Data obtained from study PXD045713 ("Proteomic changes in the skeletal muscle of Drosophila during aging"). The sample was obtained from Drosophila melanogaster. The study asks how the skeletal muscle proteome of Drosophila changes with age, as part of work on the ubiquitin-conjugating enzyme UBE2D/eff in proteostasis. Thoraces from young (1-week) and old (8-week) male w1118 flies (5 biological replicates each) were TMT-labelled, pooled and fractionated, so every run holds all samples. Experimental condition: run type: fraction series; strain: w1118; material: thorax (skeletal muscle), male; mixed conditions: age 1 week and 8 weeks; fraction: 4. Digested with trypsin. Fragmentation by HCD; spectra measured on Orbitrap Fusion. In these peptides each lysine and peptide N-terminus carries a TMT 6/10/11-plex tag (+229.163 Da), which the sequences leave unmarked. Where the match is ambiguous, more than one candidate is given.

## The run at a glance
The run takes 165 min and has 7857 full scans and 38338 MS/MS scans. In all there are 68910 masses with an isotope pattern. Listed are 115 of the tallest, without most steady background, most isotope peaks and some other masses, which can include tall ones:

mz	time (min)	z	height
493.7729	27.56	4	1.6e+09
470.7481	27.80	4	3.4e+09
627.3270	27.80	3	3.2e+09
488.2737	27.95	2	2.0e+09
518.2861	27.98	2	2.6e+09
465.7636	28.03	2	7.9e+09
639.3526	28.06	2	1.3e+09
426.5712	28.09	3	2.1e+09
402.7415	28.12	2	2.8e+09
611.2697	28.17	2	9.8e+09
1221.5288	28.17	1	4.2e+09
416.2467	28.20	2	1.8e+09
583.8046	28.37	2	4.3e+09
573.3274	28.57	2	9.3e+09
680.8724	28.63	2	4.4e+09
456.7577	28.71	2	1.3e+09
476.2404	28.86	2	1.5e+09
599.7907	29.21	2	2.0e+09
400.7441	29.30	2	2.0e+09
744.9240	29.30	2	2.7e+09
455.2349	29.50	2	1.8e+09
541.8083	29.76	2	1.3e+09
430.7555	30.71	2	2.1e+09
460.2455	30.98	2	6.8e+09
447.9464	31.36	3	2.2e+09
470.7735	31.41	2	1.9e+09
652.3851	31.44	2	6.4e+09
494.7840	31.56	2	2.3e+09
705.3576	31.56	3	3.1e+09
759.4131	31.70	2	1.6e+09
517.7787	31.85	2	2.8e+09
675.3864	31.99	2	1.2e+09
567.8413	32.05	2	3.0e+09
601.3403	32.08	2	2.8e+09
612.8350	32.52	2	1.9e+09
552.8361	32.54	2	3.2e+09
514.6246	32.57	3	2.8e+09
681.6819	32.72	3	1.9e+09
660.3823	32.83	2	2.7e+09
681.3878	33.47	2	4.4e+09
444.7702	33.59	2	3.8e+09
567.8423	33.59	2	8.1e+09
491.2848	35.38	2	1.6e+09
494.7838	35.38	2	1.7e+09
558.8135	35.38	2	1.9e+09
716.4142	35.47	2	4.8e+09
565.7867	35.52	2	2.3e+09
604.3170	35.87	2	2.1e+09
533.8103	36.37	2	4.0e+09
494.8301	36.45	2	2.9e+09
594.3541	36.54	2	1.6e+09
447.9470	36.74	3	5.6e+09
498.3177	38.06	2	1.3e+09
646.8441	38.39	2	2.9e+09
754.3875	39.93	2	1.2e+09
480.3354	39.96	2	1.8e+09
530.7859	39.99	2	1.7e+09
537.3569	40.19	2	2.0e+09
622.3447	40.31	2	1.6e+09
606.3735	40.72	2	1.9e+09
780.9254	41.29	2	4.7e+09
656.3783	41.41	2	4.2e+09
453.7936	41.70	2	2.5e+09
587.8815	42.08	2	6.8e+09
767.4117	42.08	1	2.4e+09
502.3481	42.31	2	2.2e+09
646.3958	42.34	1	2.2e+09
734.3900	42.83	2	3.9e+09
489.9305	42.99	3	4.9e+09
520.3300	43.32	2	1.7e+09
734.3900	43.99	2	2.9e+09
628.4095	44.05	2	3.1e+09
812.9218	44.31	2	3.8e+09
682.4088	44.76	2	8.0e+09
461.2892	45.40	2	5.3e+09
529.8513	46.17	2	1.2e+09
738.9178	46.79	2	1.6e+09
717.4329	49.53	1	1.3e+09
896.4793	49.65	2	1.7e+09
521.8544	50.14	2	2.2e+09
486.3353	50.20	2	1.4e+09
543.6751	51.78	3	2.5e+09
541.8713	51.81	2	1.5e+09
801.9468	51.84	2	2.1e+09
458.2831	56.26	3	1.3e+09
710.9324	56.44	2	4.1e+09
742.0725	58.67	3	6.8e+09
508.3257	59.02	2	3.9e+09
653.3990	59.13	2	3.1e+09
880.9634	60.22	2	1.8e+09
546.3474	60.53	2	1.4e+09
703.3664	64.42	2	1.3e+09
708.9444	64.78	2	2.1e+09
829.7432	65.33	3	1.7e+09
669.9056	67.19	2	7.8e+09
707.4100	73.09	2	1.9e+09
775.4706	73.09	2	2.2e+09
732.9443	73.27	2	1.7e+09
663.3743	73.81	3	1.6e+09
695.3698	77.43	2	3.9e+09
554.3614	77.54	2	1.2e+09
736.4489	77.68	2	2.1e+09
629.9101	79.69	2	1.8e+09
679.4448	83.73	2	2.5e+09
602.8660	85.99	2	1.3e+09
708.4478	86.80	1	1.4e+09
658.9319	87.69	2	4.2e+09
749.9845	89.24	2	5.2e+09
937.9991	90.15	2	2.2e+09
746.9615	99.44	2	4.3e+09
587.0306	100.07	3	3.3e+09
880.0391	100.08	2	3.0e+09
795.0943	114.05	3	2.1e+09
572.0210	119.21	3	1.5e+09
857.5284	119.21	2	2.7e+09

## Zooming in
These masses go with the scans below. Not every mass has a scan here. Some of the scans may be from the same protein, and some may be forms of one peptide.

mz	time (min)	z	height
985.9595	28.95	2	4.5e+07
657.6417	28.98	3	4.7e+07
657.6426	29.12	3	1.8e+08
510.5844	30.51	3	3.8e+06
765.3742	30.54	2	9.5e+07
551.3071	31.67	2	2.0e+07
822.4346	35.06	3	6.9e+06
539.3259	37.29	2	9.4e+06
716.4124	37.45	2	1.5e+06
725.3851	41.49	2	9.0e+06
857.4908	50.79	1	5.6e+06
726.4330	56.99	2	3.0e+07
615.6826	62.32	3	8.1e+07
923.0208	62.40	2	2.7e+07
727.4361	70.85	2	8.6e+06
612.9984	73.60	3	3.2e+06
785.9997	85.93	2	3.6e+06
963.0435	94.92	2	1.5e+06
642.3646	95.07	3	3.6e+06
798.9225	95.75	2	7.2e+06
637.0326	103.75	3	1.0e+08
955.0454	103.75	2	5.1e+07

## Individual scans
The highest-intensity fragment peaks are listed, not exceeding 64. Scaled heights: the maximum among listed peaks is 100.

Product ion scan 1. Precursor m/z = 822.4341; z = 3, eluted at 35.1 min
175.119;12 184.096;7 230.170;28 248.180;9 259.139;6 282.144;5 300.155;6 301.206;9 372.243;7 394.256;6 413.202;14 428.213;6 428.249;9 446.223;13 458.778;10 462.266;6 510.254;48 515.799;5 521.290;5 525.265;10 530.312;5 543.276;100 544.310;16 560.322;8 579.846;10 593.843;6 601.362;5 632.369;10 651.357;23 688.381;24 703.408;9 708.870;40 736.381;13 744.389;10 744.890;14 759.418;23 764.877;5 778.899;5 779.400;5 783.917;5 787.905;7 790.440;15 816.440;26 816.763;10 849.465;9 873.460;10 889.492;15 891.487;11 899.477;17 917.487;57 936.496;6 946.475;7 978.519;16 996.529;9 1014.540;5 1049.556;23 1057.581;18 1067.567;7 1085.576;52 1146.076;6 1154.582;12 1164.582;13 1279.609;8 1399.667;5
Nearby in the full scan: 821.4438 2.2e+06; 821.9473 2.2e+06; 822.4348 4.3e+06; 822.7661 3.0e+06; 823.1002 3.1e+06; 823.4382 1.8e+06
Identified fragments:
708.870: b10(2+)
230.170: intact tag
651.357: b9(2+)
1049.556: y11
544.310: b7(2+)
978.519: y10
790.440: y8
744.890: b11(2+)+i
1164.582: y12
175.119: y1
891.487: y9
744.389: b11(2+)
816.763: prec-NH3(3+)
458.778: b4(2+)
632.369: y6
703.408: y7
301.206: b1
1279.609: y13
787.905: b12(2+)
593.843: b8(2+)
462.266: y4
394.256: b3(2+)
259.139: y2-NH3
779.400: b12-H2O(2+)+i
778.899: b12-H2O(2+)
515.799: b6(2+)
Sequence: AKEEGGGVDDASTSAGISVTR (firm)
From: Flyers-cup, isoform F (f-cup, A0A0B4KG03)

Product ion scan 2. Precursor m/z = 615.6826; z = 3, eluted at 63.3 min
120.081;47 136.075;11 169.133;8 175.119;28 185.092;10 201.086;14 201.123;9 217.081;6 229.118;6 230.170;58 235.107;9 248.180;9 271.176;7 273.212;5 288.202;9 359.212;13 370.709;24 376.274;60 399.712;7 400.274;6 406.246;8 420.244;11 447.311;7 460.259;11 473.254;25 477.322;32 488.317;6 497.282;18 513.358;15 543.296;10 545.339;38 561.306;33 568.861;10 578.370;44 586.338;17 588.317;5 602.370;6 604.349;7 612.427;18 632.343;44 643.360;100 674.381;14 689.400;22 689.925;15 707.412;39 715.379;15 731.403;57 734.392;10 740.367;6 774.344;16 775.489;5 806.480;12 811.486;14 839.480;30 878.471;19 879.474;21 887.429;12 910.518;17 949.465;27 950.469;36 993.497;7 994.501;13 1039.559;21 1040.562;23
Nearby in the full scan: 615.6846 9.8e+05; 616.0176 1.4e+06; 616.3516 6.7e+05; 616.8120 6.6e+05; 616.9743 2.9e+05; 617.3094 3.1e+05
Identified fragments:
643.360: b4
376.274: y1
230.170: intact tag
578.370: y3
707.412: y4
477.322: y2
839.480: b6
473.254: b2
1040.562: b8+i
689.400: y4-H2O
1039.559: b8
910.518: b7
586.338: b3
811.486: a6
806.480: y5
Sequence: QDLGPVAEVETTK (firm)
From: RE16337p (Dmel\CG9921, Q9VXH4)

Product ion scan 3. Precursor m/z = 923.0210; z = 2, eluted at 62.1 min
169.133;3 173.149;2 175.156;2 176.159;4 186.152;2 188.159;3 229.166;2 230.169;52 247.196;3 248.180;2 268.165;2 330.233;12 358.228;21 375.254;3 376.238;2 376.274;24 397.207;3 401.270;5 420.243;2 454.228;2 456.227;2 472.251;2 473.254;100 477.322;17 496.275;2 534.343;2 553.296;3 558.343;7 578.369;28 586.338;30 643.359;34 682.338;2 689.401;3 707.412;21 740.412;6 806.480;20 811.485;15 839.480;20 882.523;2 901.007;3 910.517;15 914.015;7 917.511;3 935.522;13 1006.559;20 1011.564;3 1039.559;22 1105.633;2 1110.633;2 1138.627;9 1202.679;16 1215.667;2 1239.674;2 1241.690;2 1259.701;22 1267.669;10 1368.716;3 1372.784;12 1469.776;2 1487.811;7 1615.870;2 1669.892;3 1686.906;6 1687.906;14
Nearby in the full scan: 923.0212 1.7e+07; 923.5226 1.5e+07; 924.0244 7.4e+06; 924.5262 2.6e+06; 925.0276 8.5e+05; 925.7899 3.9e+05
Same neutral mass as scan 2, at another charge. Shared peaks include scan 2's b6, b7, b8, y1, y2, y3, y4 and y5.
Identified fragments:
473.254: b2
230.169: intact tag
643.359: b4
586.338: b3
578.369: y3
376.274: y1
1039.559: b8
1259.701: y10
707.412: y4
358.228: b1
839.480: b6
1006.559: y7
806.480: y5
477.322: y2
1202.679: y9
910.517: b7
811.485: a6
935.522: y6
330.233: a1
1372.784: y11
1267.669: b10
1138.627: b9
914.015: prec-H2O(2+)
558.343: a3
1487.811: y12
740.412: b5
689.401: y4-H2O
1011.564: a8
397.207: internal PVAE
917.511: y6-H2O
1368.716: b11
1105.633: y8
268.165: internal LGP
882.523: a7
1241.690: y10-H2O
1469.776: b12
456.227: b2-NH3
1110.633: a9
496.275: internal PVAEV
1239.674: a10
Sequence: QDLGPVAEVETTK (firm)
From: RE16337p (Dmel\CG9921, Q9VXH4)

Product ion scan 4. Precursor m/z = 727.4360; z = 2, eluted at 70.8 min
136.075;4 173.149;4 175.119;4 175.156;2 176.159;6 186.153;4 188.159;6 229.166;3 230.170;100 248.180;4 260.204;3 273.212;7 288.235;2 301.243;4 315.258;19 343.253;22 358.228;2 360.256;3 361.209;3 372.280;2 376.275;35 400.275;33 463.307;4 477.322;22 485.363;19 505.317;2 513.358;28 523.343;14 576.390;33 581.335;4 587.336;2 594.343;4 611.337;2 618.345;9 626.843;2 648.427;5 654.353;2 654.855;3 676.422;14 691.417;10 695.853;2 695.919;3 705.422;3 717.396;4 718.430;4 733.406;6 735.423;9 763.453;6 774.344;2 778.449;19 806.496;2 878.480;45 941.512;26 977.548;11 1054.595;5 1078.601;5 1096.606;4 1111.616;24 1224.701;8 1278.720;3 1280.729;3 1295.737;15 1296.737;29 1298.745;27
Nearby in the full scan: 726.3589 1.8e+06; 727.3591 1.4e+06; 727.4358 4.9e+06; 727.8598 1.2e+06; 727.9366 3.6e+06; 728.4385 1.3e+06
Identified fragments:
230.170: intact tag
878.480: b6
376.275: y1
576.390: y3
400.275: b2
513.358: b3
941.512: y6
1111.616: y8
477.322: y2
343.253: b1
315.258: a1
485.363: a3
778.449: y5
676.422: b4
977.548: b7
691.417: y4
763.453: b5
1078.601: b8
1054.595: y7
648.427: a4
136.075: imm Y
718.430: prec-H2O(2+)
372.280: a2
Sequence: LGIYSDVTK (firm)
From: Relative of woc, isoform C (row, A0A0B4KER0)

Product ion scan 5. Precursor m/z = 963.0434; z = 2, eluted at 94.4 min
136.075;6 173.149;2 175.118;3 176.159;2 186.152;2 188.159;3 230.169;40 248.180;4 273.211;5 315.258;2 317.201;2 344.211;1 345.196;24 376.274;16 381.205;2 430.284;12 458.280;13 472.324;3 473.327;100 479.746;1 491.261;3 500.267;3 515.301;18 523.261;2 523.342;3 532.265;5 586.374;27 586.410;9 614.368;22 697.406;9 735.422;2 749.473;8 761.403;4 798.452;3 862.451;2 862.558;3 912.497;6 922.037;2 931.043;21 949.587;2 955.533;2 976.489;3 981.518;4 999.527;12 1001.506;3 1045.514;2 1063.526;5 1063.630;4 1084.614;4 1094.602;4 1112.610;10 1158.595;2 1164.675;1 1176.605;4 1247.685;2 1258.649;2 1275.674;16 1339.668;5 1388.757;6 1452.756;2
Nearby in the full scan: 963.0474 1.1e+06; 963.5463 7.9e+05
Identified fragments:
473.327: y2
230.169: intact tag
586.374: a4
345.196: b1
614.368: b4
931.043: prec-CH4SO(2+)
515.301: b3
1275.674: b10-CH4SO
376.274: y1
458.280: b2
430.284: a2
999.527: b8-CH4SO
1112.610: b9-CH4SO
586.410: y3
697.406: b5-CH4SO
749.473: y4
1388.757: b11-CH4SO
136.075: imm Y
912.497: b7-CH4SO
1063.526: b8
1339.668: b10
761.403: b5
1176.605: b9
1063.630: y7
976.489: b7
798.452: b6-CH4SO
862.558: y5
317.201: a1
1045.514: b8-H2O
862.451: b6
1452.756: b11
1158.595: b9-H2O
949.587: y6
1164.675: y8
Sequence: DIGVM[Oxidation]TNSIYIPK (firm)
From: V-type proton ATPase catalytic subunit A isoform 1 (Vha68-1, P48602)

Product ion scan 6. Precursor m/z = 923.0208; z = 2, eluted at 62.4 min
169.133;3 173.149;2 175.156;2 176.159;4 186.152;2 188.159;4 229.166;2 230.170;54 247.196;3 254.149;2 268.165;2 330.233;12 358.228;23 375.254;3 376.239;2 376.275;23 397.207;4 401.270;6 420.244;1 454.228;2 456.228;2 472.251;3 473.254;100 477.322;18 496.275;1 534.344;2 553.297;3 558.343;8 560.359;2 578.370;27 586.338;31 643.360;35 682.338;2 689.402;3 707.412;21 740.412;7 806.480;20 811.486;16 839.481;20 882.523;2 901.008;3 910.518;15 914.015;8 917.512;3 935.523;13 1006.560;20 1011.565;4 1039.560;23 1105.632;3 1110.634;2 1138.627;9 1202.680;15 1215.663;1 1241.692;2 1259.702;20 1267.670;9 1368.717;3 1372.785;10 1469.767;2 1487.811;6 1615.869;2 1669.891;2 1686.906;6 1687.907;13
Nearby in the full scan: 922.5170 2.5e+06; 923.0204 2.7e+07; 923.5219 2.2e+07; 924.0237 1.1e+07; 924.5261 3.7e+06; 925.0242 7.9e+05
Same precursor as scan 3 and at about the same time. Recurring here: that scan's y5, y6, y7, y8, y9, y10, y11 and y12.
Identified fragments:
473.254: b2
230.170: intact tag
643.360: b4
586.338: b3
578.370: y3
376.275: y1
1039.560: b8
358.228: b1
707.412: y4
839.481: b6
1259.702: y10
806.480: y5
1006.560: y7
477.322: y2
811.486: a6
910.518: b7
1202.680: y9
935.523: y6
330.233: a1
1372.785: y11
1138.627: b9
1267.670: b10
558.343: a3
914.015: prec-H2O(2+)
740.412: b5
1487.811: y12
1011.565: a8
397.207: internal PVAE
689.402: y4-H2O
1368.717: b11
917.512: y6-H2O
1105.632: y8
1241.692: y10-H2O
882.523: a7
1110.634: a9
456.228: b2-NH3
1469.767: b12
560.359: y3-H2O
254.149: internal GPV
268.165: internal LGP
496.275: internal PVAEV
Sequence: QDLGPVAEVETTK (firm)
From: RE16337p (Dmel\CG9921, Q9VXH4)

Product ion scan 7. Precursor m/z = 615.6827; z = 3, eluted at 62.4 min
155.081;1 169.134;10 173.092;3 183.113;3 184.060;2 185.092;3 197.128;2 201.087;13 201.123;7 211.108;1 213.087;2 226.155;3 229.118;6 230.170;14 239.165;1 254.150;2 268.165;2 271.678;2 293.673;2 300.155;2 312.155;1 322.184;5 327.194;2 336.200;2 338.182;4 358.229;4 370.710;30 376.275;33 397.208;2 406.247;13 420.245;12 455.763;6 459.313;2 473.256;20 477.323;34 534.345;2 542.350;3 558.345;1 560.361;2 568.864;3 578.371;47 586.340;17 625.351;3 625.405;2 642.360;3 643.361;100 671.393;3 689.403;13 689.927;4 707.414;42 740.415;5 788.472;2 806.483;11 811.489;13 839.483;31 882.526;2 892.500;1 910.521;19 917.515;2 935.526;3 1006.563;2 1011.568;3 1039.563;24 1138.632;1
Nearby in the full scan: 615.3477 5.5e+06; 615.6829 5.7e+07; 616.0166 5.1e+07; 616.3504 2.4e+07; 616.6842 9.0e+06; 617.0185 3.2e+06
Same precursor as scan 2. Shared peaks include scan 2's b6, b7, b8, y1, y2, y3, y4 and y5.
Identified fragments:
643.361: b4
578.371: y3
707.414: y4
477.323: y2
376.275: y1
839.483: b6
1039.563: b8
473.256: b2
910.521: b7
586.340: b3
230.170: intact tag
811.489: a6
201.087: internal AE
689.403: y4-H2O
806.483: y5
169.134: internal PV-CO
201.123: internal DL-CO
229.118: internal DL
740.415: b5
358.229: b1
935.526: y6
1011.568: a8
625.351: b4-H2O
173.092: internal AE-CO
788.472: y5-H2O
1006.563: y7
560.361: y3-H2O
459.313: y2-H2O
268.165: internal LGP
917.515: y6-H2O
197.128: internal PV
882.526: a7
397.208: internal PVAE
300.155: internal VAE
254.150: internal GPV
558.345: a3
239.165: y2(2+)
1138.632: b9
155.081: internal GP
Sequence: QDLGPVAEVETTK (firm)
From: RE16337p (Dmel\CG9921, Q9VXH4)

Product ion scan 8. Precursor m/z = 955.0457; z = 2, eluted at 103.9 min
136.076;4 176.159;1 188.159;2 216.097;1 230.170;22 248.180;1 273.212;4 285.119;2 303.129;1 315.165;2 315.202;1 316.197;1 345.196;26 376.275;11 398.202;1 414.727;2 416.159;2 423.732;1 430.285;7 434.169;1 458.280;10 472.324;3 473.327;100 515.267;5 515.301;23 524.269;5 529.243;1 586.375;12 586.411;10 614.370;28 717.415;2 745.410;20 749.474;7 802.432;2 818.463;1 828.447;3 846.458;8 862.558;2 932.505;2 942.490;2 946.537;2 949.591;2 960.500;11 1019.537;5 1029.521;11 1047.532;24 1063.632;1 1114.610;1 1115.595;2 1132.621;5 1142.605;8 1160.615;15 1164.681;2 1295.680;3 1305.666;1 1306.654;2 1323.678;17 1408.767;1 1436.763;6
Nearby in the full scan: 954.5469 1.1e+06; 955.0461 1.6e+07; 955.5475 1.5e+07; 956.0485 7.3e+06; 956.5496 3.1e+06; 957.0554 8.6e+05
Relative to scan 5, the neutral mass is about 16.00 Da lighter. Recurring here: scan 5's y1, y2, y3, y4, y5, y6, y7 and y8. Shifted by that mass: scan 5's b5 to 745.410, b6 to 846.458, b7 to 960.500, b8 to 1047.532, b9 to 1160.615.
Identified fragments:
473.327: y2
614.370: b4
345.196: b1
1047.532: b8
515.301: b3
230.170: intact tag
745.410: b5
1323.678: b10
1160.615: b9
586.375: a4
376.275: y1
1029.521: b8-H2O
960.500: b7
458.280: b2
586.411: y3
1142.605: b9-H2O
846.458: b6
430.285: a2
749.474: y4
1436.763: b11
1132.621: a9
1019.537: a8
136.076: imm Y
1295.680: a10
828.447: b6-H2O
717.415: a5
285.119: internal TNS-H2O
942.490: b7-H2O
1306.654: b10-NH3
946.537: prec-NH3(2+)
949.591: y6
1164.681: y8
862.558: y5
932.505: a7
315.165: internal NSI
1063.632: y7
434.169: internal MTNS
818.463: a6
303.129: internal TNS
1305.666: b10-H2O
1408.767: a11
216.097: internal TN
Sequence: DIGVMTNSIYIPK (firm)
From: V-type proton ATPase catalytic subunit A isoform 1 (Vha68-1, P48602)

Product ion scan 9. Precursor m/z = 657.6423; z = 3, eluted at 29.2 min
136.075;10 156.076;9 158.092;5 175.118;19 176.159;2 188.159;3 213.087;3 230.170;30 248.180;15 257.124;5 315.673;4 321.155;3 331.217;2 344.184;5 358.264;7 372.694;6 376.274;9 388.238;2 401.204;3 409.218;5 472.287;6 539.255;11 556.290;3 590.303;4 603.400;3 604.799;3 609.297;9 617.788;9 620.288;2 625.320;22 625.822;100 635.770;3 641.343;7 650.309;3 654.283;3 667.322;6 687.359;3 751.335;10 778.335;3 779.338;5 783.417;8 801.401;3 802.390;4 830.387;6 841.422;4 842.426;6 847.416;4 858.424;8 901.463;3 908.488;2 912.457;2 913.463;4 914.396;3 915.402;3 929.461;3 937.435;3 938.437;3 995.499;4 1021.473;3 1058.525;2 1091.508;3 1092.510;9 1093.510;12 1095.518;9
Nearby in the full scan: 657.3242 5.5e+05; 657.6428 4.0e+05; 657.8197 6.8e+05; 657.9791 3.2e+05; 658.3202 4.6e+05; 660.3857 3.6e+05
Identified fragments:
230.170: intact tag
175.118: y1
539.255: y5
751.335: y7
136.075: imm Y
858.424: b10
158.092: y1-NH3
915.402: y8+i
929.461: b11
914.396: y8
901.463: a11
687.359: b7
654.283: y6
801.401: b9
388.238: b2
331.217: b1
Sequence: TGAGGGGGGGAQYPDGYSGR (firm)
From: Bomanin Bicipital 1 (BomBc1, Q9V8F5)

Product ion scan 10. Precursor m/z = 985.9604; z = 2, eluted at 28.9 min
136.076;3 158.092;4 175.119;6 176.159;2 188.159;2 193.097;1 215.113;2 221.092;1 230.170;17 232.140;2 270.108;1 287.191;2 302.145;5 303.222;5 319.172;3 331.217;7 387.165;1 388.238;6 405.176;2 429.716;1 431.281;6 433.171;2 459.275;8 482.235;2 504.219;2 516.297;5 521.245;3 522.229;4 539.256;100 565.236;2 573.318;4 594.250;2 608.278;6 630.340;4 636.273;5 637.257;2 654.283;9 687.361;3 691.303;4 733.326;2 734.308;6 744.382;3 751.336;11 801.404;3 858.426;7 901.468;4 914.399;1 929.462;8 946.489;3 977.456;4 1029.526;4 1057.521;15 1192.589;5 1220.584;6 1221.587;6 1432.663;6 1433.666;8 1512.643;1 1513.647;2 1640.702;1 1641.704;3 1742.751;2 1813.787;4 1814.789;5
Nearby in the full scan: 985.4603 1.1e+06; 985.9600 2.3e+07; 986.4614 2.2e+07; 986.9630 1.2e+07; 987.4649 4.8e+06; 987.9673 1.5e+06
The same neutral mass as scan 9, at another charge and at about the same time. The peaks in common include that scan's b9, b10, b11, y1, y5, y6, y7 and y8.
Identified fragments:
539.256: y5
230.170: intact tag
1057.521: b12
751.336: y7
654.283: y6
929.462: b11
1433.666: b15+i
459.275: b3
331.217: b1
858.426: b10
388.238: b2
1221.587: b13+i
1220.584: b13
431.281: a3
175.119: y1
734.308: y7-NH3
1432.663: b15
302.145: y3-NH3
303.222: a1
1192.589: a13
516.297: b4
636.273: y6-H2O
1029.526: a12
901.468: a11
573.318: b5
158.092: y1-NH3
522.229: y5-NH3
630.340: b6
687.361: b7
801.404: b9
744.382: b8
136.076: imm Y
319.172: y3
521.245: y5-H2O
1513.647: y17+i
215.113: y2-NH3
232.140: y2
637.257: y6-NH3
482.235: y4
433.171: internal YPDG
733.326: y7-H2O
270.108: internal PDG
1512.643: y17
193.097: internal GY-CO
914.399: y8
221.092: internal GY
1640.702: y19
Sequence: TGAGGGGGGGAQYPDGYSGR (firm)
From: Bomanin Bicipital 1 (BomBc1, Q9V8F5)

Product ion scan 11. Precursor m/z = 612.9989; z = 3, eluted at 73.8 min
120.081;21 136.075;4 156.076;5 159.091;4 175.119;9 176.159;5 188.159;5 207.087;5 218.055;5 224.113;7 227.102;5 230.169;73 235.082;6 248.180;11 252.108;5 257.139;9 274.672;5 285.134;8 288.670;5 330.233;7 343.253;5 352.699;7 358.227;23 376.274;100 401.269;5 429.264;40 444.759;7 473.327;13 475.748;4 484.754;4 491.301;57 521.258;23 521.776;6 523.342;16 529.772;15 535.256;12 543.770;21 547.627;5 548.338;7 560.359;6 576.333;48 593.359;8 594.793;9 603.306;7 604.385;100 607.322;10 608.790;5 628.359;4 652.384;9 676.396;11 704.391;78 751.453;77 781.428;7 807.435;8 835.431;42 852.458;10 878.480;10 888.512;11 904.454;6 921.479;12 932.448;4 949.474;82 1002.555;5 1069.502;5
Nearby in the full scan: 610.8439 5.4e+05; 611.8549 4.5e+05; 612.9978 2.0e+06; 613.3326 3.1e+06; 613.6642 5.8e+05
Identified fragments:
376.274: y1
604.385: y3
949.474: b6
704.391: b4
751.453: y4
230.169: intact tag
491.301: y2
576.333: b3
835.431: b5
429.264: b2
358.227: b1
543.770: b7(2+)
120.081: imm F
921.479: a6
535.256: b7-NH3(2+)
888.512: y5
676.396: a4
607.322: prec-NH3(3+)
257.139: internal HF-CO
285.134: internal HF
807.435: a5
444.759: y5(2+)
330.233: a1
224.113: internal NH-CO
548.338: a3
252.108: internal NH
1069.502: b7-NH3
1002.555: y6
608.790: b8-NH3(2+)
401.269: a2
932.448: b6-NH3
Sequence: QAFQMNHFLDK (firm)
From: RE65032p (Q6AWP5)

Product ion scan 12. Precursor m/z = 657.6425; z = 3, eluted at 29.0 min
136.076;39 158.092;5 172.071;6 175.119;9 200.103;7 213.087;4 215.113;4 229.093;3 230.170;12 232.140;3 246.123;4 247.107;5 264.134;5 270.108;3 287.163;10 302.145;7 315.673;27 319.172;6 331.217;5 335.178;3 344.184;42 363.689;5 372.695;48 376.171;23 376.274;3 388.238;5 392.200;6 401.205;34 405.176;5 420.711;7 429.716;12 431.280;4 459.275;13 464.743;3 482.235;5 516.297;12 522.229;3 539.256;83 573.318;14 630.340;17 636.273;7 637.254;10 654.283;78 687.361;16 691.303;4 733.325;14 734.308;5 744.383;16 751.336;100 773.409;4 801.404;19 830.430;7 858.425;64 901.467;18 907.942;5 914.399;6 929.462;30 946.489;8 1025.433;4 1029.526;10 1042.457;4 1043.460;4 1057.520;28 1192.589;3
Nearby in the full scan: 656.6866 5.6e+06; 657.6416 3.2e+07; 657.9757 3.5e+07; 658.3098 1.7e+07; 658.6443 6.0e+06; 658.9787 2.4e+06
Same neutral mass as scan 10, at another charge and at about the same time. Shared peaks include that scan's y1, y2, y3, y4, y5, y6, y7 and y8.
Identified fragments:
751.336: y7
539.256: y5
654.283: y6
858.425: b10
136.076: imm Y
929.462: b11
1057.520: b12
376.171: y7(2+)
801.404: b9
901.467: a11
630.340: b6
687.361: b7
744.383: b8
733.325: y7-H2O
573.318: b5
459.275: b3
516.297: b4
230.170: intact tag
637.254: y6-NH3
1029.526: a12
175.119: y1
200.103: internal AQ
830.430: a10
636.273: y6-H2O
302.145: y3-NH3
319.172: y3
914.399: y8
172.071: internal GGG
158.092: y1-NH3
482.235: y4
388.238: b2
734.308: y7-NH3
331.217: b1
1025.433: y9-NH3
213.087: internal PD
215.113: y2-NH3
431.280: a3
773.409: a9
1043.460: y9+i
1042.457: y9
522.229: y5-NH3
229.093: internal GGGG
232.140: y2
270.108: internal PDG
Sequence: TGAGGGGGGGAQYPDGYSGR (firm)
From: Bomanin Bicipital 1 (BomBc1, Q9V8F5)

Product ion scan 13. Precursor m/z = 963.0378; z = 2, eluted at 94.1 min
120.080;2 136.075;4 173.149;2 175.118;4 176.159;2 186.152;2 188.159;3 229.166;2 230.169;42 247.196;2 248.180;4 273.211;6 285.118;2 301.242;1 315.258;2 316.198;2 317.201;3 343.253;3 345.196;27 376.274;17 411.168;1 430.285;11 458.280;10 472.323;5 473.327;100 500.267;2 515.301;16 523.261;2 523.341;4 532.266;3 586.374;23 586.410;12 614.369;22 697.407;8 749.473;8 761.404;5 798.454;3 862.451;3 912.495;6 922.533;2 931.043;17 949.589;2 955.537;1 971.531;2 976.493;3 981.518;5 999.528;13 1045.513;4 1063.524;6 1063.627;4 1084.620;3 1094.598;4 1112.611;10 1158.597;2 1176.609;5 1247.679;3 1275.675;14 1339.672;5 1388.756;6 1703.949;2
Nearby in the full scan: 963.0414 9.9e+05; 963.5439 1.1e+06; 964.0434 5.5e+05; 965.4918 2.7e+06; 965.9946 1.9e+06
The same precursor as scan 5 and at about the same time. Recurring here: scan 5's b9, b10, y1, y2, y3, y4, y6 and y7.
Identified fragments:
473.327: y2
230.169: intact tag
345.196: b1
586.374: a4
614.369: b4
376.274: y1
931.043: prec-CH4SO(2+)
515.301: b3
1275.675: b10-CH4SO
999.528: b8-CH4SO
586.410: y3
430.285: a2
458.280: b2
1112.611: b9-CH4SO
697.407: b5-CH4SO
749.473: y4
1063.524: b8
1388.756: b11-CH4SO
912.495: b7-CH4SO
1176.609: b9
1339.672: b10
761.404: b5
136.075: imm Y
1063.627: y7
1045.513: b8-H2O
317.201: a1
798.454: b6-CH4SO
976.493: b7
862.451: b6
1158.597: b9-H2O
949.589: y6
Sequence: DIGVM[Oxidation]TNSIYIPK (good)
From: V-type proton ATPase catalytic subunit A isoform 1 (Vha68-1, P48602)

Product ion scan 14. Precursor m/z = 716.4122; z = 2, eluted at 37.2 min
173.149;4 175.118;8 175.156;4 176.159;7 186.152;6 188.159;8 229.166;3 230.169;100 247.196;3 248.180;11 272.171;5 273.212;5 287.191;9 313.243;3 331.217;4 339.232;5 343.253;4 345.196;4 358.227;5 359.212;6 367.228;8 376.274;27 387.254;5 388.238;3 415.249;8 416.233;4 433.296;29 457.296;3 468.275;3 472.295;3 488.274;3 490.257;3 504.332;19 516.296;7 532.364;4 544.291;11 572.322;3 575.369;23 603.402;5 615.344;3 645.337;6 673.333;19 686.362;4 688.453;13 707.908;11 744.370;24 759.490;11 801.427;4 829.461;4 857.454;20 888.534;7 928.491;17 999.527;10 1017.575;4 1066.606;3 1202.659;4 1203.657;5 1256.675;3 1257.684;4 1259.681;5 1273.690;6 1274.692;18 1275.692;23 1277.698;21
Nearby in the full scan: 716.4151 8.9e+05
Identified fragments:
230.169: intact tag
433.296: y2
376.274: y1
744.370: b5
575.369: y4
857.454: b6
504.332: y3
673.333: b4
928.491: b7
688.453: y5
544.291: b3
759.490: y6
999.527: b8
287.191: b1
415.249: b2
516.296: a3
888.534: y7
645.337: a4
387.254: a2
829.461: a6
1017.575: y8
Sequence: GQEEALAAGK (firm)
From: Phosphoglycerate mutase (Pglym78, A5XD83)

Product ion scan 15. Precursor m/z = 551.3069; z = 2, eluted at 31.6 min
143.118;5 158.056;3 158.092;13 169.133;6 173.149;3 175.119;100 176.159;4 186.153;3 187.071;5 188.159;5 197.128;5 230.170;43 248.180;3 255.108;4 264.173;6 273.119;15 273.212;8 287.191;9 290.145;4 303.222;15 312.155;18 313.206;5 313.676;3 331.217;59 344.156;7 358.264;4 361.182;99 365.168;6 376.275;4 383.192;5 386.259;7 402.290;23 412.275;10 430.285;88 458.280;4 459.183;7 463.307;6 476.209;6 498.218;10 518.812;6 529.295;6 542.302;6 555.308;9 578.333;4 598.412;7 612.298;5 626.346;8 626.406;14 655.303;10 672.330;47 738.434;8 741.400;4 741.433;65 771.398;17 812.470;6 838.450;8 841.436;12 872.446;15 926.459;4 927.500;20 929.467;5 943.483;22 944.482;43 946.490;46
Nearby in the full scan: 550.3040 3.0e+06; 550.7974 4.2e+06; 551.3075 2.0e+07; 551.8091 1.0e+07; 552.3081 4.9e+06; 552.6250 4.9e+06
Identified fragments:
175.119: y1
361.182: y3
430.285: b2
741.433: b5
331.217: b1
672.330: y6
230.170: intact tag
402.290: a2
927.500: b7
312.155: internal PVD
771.398: y7
273.119: y2-NH3
303.222: a1
626.406: b4
158.092: y1-NH3
655.303: y6-NH3
498.218: internal PVDAD
412.275: b2-H2O
344.156: y3-NH3
459.183: y4-NH3
598.412: a4
812.470: b6
542.302: prec-H2O(2+)
169.133: internal VP-CO
476.209: y4
383.192: internal PVDA
197.128: internal VP
187.071: internal DA
290.145: y2
Sequence: TVPVDADR (firm)
From: Uncharacterized protein, isoform E (Dmel\CG7231, Q9VLU9)

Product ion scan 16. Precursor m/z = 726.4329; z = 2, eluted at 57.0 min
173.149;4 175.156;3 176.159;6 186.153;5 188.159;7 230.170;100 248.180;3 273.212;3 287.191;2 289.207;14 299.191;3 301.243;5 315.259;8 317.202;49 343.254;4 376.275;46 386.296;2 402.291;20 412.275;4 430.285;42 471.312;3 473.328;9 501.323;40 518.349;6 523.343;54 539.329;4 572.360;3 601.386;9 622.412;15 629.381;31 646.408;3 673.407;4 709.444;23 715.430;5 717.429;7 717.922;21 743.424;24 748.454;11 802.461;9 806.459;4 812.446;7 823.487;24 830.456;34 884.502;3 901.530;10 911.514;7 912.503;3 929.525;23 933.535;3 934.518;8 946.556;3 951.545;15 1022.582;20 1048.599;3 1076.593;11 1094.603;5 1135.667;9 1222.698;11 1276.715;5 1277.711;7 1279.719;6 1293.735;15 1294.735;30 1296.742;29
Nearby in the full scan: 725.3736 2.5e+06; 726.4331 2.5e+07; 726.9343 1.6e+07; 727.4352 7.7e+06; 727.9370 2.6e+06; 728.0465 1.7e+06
Identified fragments:
230.170: intact tag
523.343: y2
317.202: b1
376.275: y1
430.285: b2
501.323: b3
830.456: b6
629.381: b4
823.487: y5
743.424: b5
709.444: y4
929.525: b7
717.922: prec-NH3(2+)
402.291: a2
1022.582: y7
622.412: y3
951.545: y6
289.207: a1
1076.593: b8
901.530: a7
1135.667: y8
473.328: a3
802.461: a6
601.386: a4
934.518: y6-NH3
717.429: prec-H2O(2+)
911.514: b7-H2O
812.446: b6-H2O
715.430: a5
412.275: b2-H2O
806.459: y5-NH3
1048.599: a8
912.503: b7-NH3
933.535: y6-H2O
Sequence: SLAQNSVFK (firm)
From: Dynein heavy chain, cytoplasmic (Dhc64C, M9PBQ3)

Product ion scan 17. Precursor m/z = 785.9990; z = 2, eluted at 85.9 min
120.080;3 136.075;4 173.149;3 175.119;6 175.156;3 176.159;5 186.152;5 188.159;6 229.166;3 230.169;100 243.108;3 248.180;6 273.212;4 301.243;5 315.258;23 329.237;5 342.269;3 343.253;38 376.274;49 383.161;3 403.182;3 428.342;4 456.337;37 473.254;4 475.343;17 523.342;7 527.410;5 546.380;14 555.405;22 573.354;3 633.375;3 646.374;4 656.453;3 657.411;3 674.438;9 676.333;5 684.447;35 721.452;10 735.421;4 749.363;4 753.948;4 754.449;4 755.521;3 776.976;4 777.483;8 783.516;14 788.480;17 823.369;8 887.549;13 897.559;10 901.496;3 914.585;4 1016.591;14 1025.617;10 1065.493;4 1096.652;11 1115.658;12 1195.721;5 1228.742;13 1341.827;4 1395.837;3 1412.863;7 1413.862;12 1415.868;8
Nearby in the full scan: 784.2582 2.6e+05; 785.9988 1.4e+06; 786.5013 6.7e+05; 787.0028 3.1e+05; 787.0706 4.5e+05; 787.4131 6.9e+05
Identified fragments:
230.169: intact tag
376.274: y1
343.253: b1
456.337: b2
684.447: b4
315.258: a1
555.405: b3
475.343: y2
788.480: y5
783.516: b5
546.380: y3
1016.591: y7
1228.742: y9
887.549: y6
1115.658: y8
1096.652: b8
1025.617: b7
897.559: b6
674.438: y4
777.483: prec-NH3(2+)
1195.721: b9
527.410: a3
428.342: a2
657.411: y4-NH3
755.521: a5
656.453: a4
243.108: internal NQ
Sequence: ILVEVNQAVK (firm)
From: SD10031p (RhoGEF2-RD, E8NH10)

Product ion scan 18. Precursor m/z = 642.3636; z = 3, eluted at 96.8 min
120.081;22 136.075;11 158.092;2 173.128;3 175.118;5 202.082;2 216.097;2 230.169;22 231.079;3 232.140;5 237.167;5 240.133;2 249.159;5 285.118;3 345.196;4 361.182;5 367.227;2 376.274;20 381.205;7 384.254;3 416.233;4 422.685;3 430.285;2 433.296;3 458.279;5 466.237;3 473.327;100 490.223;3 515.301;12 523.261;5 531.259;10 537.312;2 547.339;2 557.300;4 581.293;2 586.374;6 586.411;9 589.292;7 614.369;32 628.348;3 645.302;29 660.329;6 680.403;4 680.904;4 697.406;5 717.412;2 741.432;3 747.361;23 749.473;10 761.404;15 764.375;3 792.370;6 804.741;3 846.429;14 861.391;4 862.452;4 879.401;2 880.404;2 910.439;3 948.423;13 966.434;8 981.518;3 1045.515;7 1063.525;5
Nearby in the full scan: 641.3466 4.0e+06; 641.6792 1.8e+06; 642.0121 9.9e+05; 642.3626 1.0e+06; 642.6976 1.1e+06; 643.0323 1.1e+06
The same neutral mass as scan 5, in a different charge state, but 2 min later. Recurring here: that scan's b4, b5, b6, b8, y1, y2, y3 and y4.
Identified fragments:
473.327: y2
614.369: b4
230.169: intact tag
376.274: y1
761.404: b5
515.301: b3
136.075: imm Y
749.473: y4
586.411: y3
1045.515: b8-H2O
586.374: a4
237.167: y2(2+)
458.279: b2
697.406: b5-CH4SO
1063.525: b8
345.196: b1
862.452: b6
216.097: internal TN
430.285: a2
202.082: internal NS
Sequence: DIGVM[Oxidation]TNSIYIPK (firm)
From: V-type proton ATPase catalytic subunit A isoform 1 (Vha68-1, P48602)

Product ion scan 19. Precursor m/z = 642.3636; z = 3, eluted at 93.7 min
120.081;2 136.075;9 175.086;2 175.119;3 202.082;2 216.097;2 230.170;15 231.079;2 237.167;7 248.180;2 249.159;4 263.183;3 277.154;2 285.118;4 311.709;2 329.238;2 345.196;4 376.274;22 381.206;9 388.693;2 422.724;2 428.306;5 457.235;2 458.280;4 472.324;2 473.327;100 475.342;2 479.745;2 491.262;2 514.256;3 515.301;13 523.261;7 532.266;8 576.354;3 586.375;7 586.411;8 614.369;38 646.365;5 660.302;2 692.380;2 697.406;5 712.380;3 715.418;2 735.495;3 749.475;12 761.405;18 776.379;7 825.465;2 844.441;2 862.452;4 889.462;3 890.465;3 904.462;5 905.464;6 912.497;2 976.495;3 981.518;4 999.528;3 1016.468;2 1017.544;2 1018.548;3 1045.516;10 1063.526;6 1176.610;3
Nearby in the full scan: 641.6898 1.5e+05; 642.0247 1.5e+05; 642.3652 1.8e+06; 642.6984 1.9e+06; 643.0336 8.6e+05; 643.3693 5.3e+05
Same precursor as scan 18, but 3 min earlier. Recurring here: that scan's b5, b6, b8, y1, y2, y2(2+), y3 and y4.
Identified fragments:
473.327: y2
614.369: b4
376.274: y1
761.405: b5
230.170: intact tag
515.301: b3
749.475: y4
1045.516: b8-H2O
136.075: imm Y
586.411: y3
237.167: y2(2+)
586.375: a4
1063.526: b8
697.406: b5-CH4SO
862.452: b6
249.159: internal IY-CO
345.196: b1
458.280: b2
976.495: b7
999.528: b8-CH4SO
1176.610: b9
912.497: b7-CH4SO
202.082: internal NS
277.154: internal IY
844.441: b6-H2O
216.097: internal TN
Sequence: DIGVM[Oxidation]TNSIYIPK (firm)
From: V-type proton ATPase catalytic subunit A isoform 1 (Vha68-1, P48602)

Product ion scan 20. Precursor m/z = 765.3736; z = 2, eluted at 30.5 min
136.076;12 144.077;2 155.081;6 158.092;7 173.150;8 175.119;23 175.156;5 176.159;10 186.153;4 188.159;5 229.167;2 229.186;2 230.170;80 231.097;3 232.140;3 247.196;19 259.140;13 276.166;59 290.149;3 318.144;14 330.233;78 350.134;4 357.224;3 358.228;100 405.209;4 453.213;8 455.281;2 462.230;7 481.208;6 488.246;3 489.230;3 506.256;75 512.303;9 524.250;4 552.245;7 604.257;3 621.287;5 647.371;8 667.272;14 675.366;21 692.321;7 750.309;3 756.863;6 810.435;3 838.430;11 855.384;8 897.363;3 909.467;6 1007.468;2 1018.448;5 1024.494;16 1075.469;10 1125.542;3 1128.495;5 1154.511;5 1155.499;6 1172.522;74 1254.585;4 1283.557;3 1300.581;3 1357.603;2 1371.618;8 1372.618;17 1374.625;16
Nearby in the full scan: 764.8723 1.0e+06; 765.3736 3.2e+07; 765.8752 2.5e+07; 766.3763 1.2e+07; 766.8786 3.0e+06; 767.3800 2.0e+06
Identified fragments:
358.228: b1
230.170: intact tag
330.233: a1
506.256: y4
1172.522: y10
276.166: y2
175.119: y1
675.366: b4
1024.494: b7
318.144: internal PGY
667.272: internal PGYYAD
259.140: y2-NH3
136.076: imm Y
838.430: b5
1075.469: y9
512.303: b3
855.384: y7
647.371: a4
158.092: y1-NH3
692.321: y6
552.245: internal PGYYA
481.208: internal PGYY
155.081: internal PG
1155.499: y10-NH3
909.467: b6
756.863: prec-NH3(2+)
621.287: y5
1018.448: y8
1154.511: y10-H2O
350.134: internal YAD
405.209: y3
1254.585: b9
231.097: internal TE
810.435: a5
489.230: y4-NH3
604.257: y5-NH3
488.246: y4-H2O
1125.542: b8
455.281: b2
1007.468: b7-NH3
Sequence: QPGYYADTETR (firm)
From: Uncharacterized protein, isoform D (Dmel\CG13675, M9PEI0)

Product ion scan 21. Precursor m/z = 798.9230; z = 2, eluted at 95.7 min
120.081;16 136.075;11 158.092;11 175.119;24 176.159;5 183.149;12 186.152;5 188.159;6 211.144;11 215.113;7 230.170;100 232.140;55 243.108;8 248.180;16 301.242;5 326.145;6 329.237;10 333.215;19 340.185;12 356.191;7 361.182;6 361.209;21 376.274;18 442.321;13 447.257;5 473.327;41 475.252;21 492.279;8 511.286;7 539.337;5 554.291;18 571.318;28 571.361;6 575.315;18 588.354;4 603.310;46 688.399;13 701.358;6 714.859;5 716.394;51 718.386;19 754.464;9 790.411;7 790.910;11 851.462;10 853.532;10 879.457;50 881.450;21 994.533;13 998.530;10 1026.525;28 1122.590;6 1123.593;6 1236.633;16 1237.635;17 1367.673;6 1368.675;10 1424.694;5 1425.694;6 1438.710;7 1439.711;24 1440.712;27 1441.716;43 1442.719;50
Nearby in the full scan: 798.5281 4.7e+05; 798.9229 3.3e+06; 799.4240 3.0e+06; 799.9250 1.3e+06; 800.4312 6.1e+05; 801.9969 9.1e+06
Identified fragments:
230.170: intact tag
232.140: y2
716.394: b4
879.457: b5
603.310: b3
571.318: y5
1026.525: b6
175.119: y1
881.450: y7
475.252: b2
361.209: b1
333.215: a1
718.386: y6
575.315: a3
554.291: y5-NH3
1237.635: y10+i
1236.633: y10
120.081: imm F
994.533: y8
688.399: a4
340.185: internal PLE
183.149: internal PL-CO
211.144: internal PL
790.910: prec-NH3(2+)+i
158.092: y1-NH3
136.075: imm Y
851.462: a5
998.530: a6
243.108: internal NQ
215.113: y2-NH3
790.411: prec-NH3(2+)
356.191: internal NQL
1123.593: y9+i
361.182: y3
1122.590: y9
701.358: y6-NH3
447.257: a2
Sequence: MNQLYFPLEGR (firm)
From: GH07821p (mRpS22, Q9VAY9)

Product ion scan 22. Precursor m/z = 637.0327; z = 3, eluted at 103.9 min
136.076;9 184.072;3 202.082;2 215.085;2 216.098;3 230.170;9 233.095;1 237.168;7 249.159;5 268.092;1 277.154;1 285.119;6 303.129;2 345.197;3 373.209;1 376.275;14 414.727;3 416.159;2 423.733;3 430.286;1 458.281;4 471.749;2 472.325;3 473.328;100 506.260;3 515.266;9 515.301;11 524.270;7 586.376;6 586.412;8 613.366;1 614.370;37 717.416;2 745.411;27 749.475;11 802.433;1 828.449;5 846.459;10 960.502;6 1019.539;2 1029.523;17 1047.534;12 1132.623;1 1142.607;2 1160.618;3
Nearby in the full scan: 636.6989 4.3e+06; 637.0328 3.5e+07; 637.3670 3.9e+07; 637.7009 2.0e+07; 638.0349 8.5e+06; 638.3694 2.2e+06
The same neutral mass as scan 8, at another charge and at about the same time. The peaks in common include scan 8's b6, b7, b8, b9, y1, y2, y3 and y4.
Identified fragments:
473.328: y2
614.370: b4
745.411: b5
1029.523: b8-H2O
376.275: y1
1047.534: b8
749.475: y4
515.301: b3
846.459: b6
230.170: intact tag
136.076: imm Y
586.412: y3
237.168: y2(2+)
285.119: internal TNS-H2O
960.502: b7
586.376: a4
828.449: b6-H2O
249.159: internal IY-CO
458.281: b2
345.197: b1
1160.618: b9
184.072: internal NS-H2O
216.098: internal TN
1019.539: a8
1142.607: b9-H2O
202.082: internal NS
717.416: a5
215.085: internal MT-H2O
303.129: internal TNS
277.154: internal IY
430.286: a2
1132.623: a9
233.095: internal MT
Sequence: DIGVMTNSIYIPK (firm)
From: V-type proton ATPase catalytic subunit A isoform 1 (Vha68-1, P48602)

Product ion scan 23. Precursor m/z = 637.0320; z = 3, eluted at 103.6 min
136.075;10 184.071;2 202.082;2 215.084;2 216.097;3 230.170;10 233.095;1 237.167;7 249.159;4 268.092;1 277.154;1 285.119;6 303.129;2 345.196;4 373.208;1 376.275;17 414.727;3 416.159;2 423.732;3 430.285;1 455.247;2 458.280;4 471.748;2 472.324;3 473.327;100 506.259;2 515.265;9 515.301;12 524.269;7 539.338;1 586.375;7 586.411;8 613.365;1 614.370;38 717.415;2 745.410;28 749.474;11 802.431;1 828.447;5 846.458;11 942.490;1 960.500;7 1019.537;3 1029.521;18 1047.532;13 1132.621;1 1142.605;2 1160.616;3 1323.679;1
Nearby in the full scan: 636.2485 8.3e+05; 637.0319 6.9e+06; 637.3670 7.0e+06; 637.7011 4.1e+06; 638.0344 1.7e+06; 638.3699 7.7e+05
Same precursor as scan 22 and at about the same time. Recurring here: that scan's b7, b8, b9, y1, y2, y2(2+), y3 and y4.
Identified fragments:
473.327: y2
614.370: b4
745.410: b5
1029.521: b8-H2O
376.275: y1
1047.532: b8
515.301: b3
846.458: b6
749.474: y4
230.170: intact tag
136.075: imm Y
586.411: y3
237.167: y2(2+)
586.375: a4
960.500: b7
285.119: internal TNS-H2O
828.447: b6-H2O
249.159: internal IY-CO
345.196: b1
458.280: b2
1160.616: b9
1019.537: a8
216.097: internal TN
1142.605: b9-H2O
202.082: internal NS
184.071: internal NS-H2O
215.084: internal MT-H2O
717.415: a5
303.129: internal TNS
277.154: internal IY
1132.621: a9
233.095: internal MT
1323.679: b10
430.285: a2
942.490: b7-H2O
Sequence: DIGVMTNSIYIPK (firm)
From: V-type proton ATPase catalytic subunit A isoform 1 (Vha68-1, P48602)

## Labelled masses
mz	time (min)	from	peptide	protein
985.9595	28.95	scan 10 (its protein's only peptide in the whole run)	TGAGGGGGGGAQYPDGYSGR	BomBc1 (rests on one peptide)
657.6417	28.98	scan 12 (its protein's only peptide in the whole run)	TGAGGGGGGGAQYPDGYSGR	BomBc1 (rests on one peptide)
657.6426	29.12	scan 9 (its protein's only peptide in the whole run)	TGAGGGGGGGAQYPDGYSGR	BomBc1 (rests on one peptide)
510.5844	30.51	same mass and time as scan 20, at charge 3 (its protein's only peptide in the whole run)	QPGYYADTETR	Uncharacterized protein, isoform D (M9PEI0) (rests on one peptide)
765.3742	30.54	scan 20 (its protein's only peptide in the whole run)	QPGYYADTETR	Uncharacterized protein, isoform D (M9PEI0) (rests on one peptide)
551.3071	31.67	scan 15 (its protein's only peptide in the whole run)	TVPVDADR	Uncharacterized protein, isoform E (Q9VLU9) (rests on one peptide)
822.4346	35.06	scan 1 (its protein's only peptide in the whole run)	AKEEGGGVDDASTSAGISVTR	f-cup (rests on one peptide)
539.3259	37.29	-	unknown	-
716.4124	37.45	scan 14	GQEEALAAGK	Pglym78
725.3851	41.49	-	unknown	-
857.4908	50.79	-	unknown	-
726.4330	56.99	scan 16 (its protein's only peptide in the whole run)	SLAQNSVFK	Dhc64C (rests on one peptide)
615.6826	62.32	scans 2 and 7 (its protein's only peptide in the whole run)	QDLGPVAEVETTK	RE16337p (Q9VXH4) (rests on one peptide)
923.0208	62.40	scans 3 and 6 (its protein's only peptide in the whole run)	QDLGPVAEVETTK	RE16337p (Q9VXH4) (rests on one peptide)
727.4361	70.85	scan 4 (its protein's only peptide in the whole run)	LGIYSDVTK	row (rests on one peptide)
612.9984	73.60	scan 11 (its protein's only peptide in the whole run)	QAFQMNHFLDK	RE65032p (Q6AWP5) (rests on one peptide)
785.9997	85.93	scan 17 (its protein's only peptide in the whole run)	ILVEVNQAVK	RhoGEF2-RD (rests on one peptide)
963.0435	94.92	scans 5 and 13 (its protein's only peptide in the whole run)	DIGVM[Oxidation]TNSIYIPK	Vha68-1 (rests on one peptide)
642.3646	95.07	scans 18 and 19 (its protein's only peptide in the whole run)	DIGVM[Oxidation]TNSIYIPK	Vha68-1 (rests on one peptide)
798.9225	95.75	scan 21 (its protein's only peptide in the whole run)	MNQLYFPLEGR	mRpS22 (rests on one peptide)
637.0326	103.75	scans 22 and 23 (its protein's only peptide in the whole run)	DIGVMTNSIYIPK	Vha68-1 (rests on one peptide)
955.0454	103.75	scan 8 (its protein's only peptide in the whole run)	DIGVMTNSIYIPK	Vha68-1 (rests on one peptide)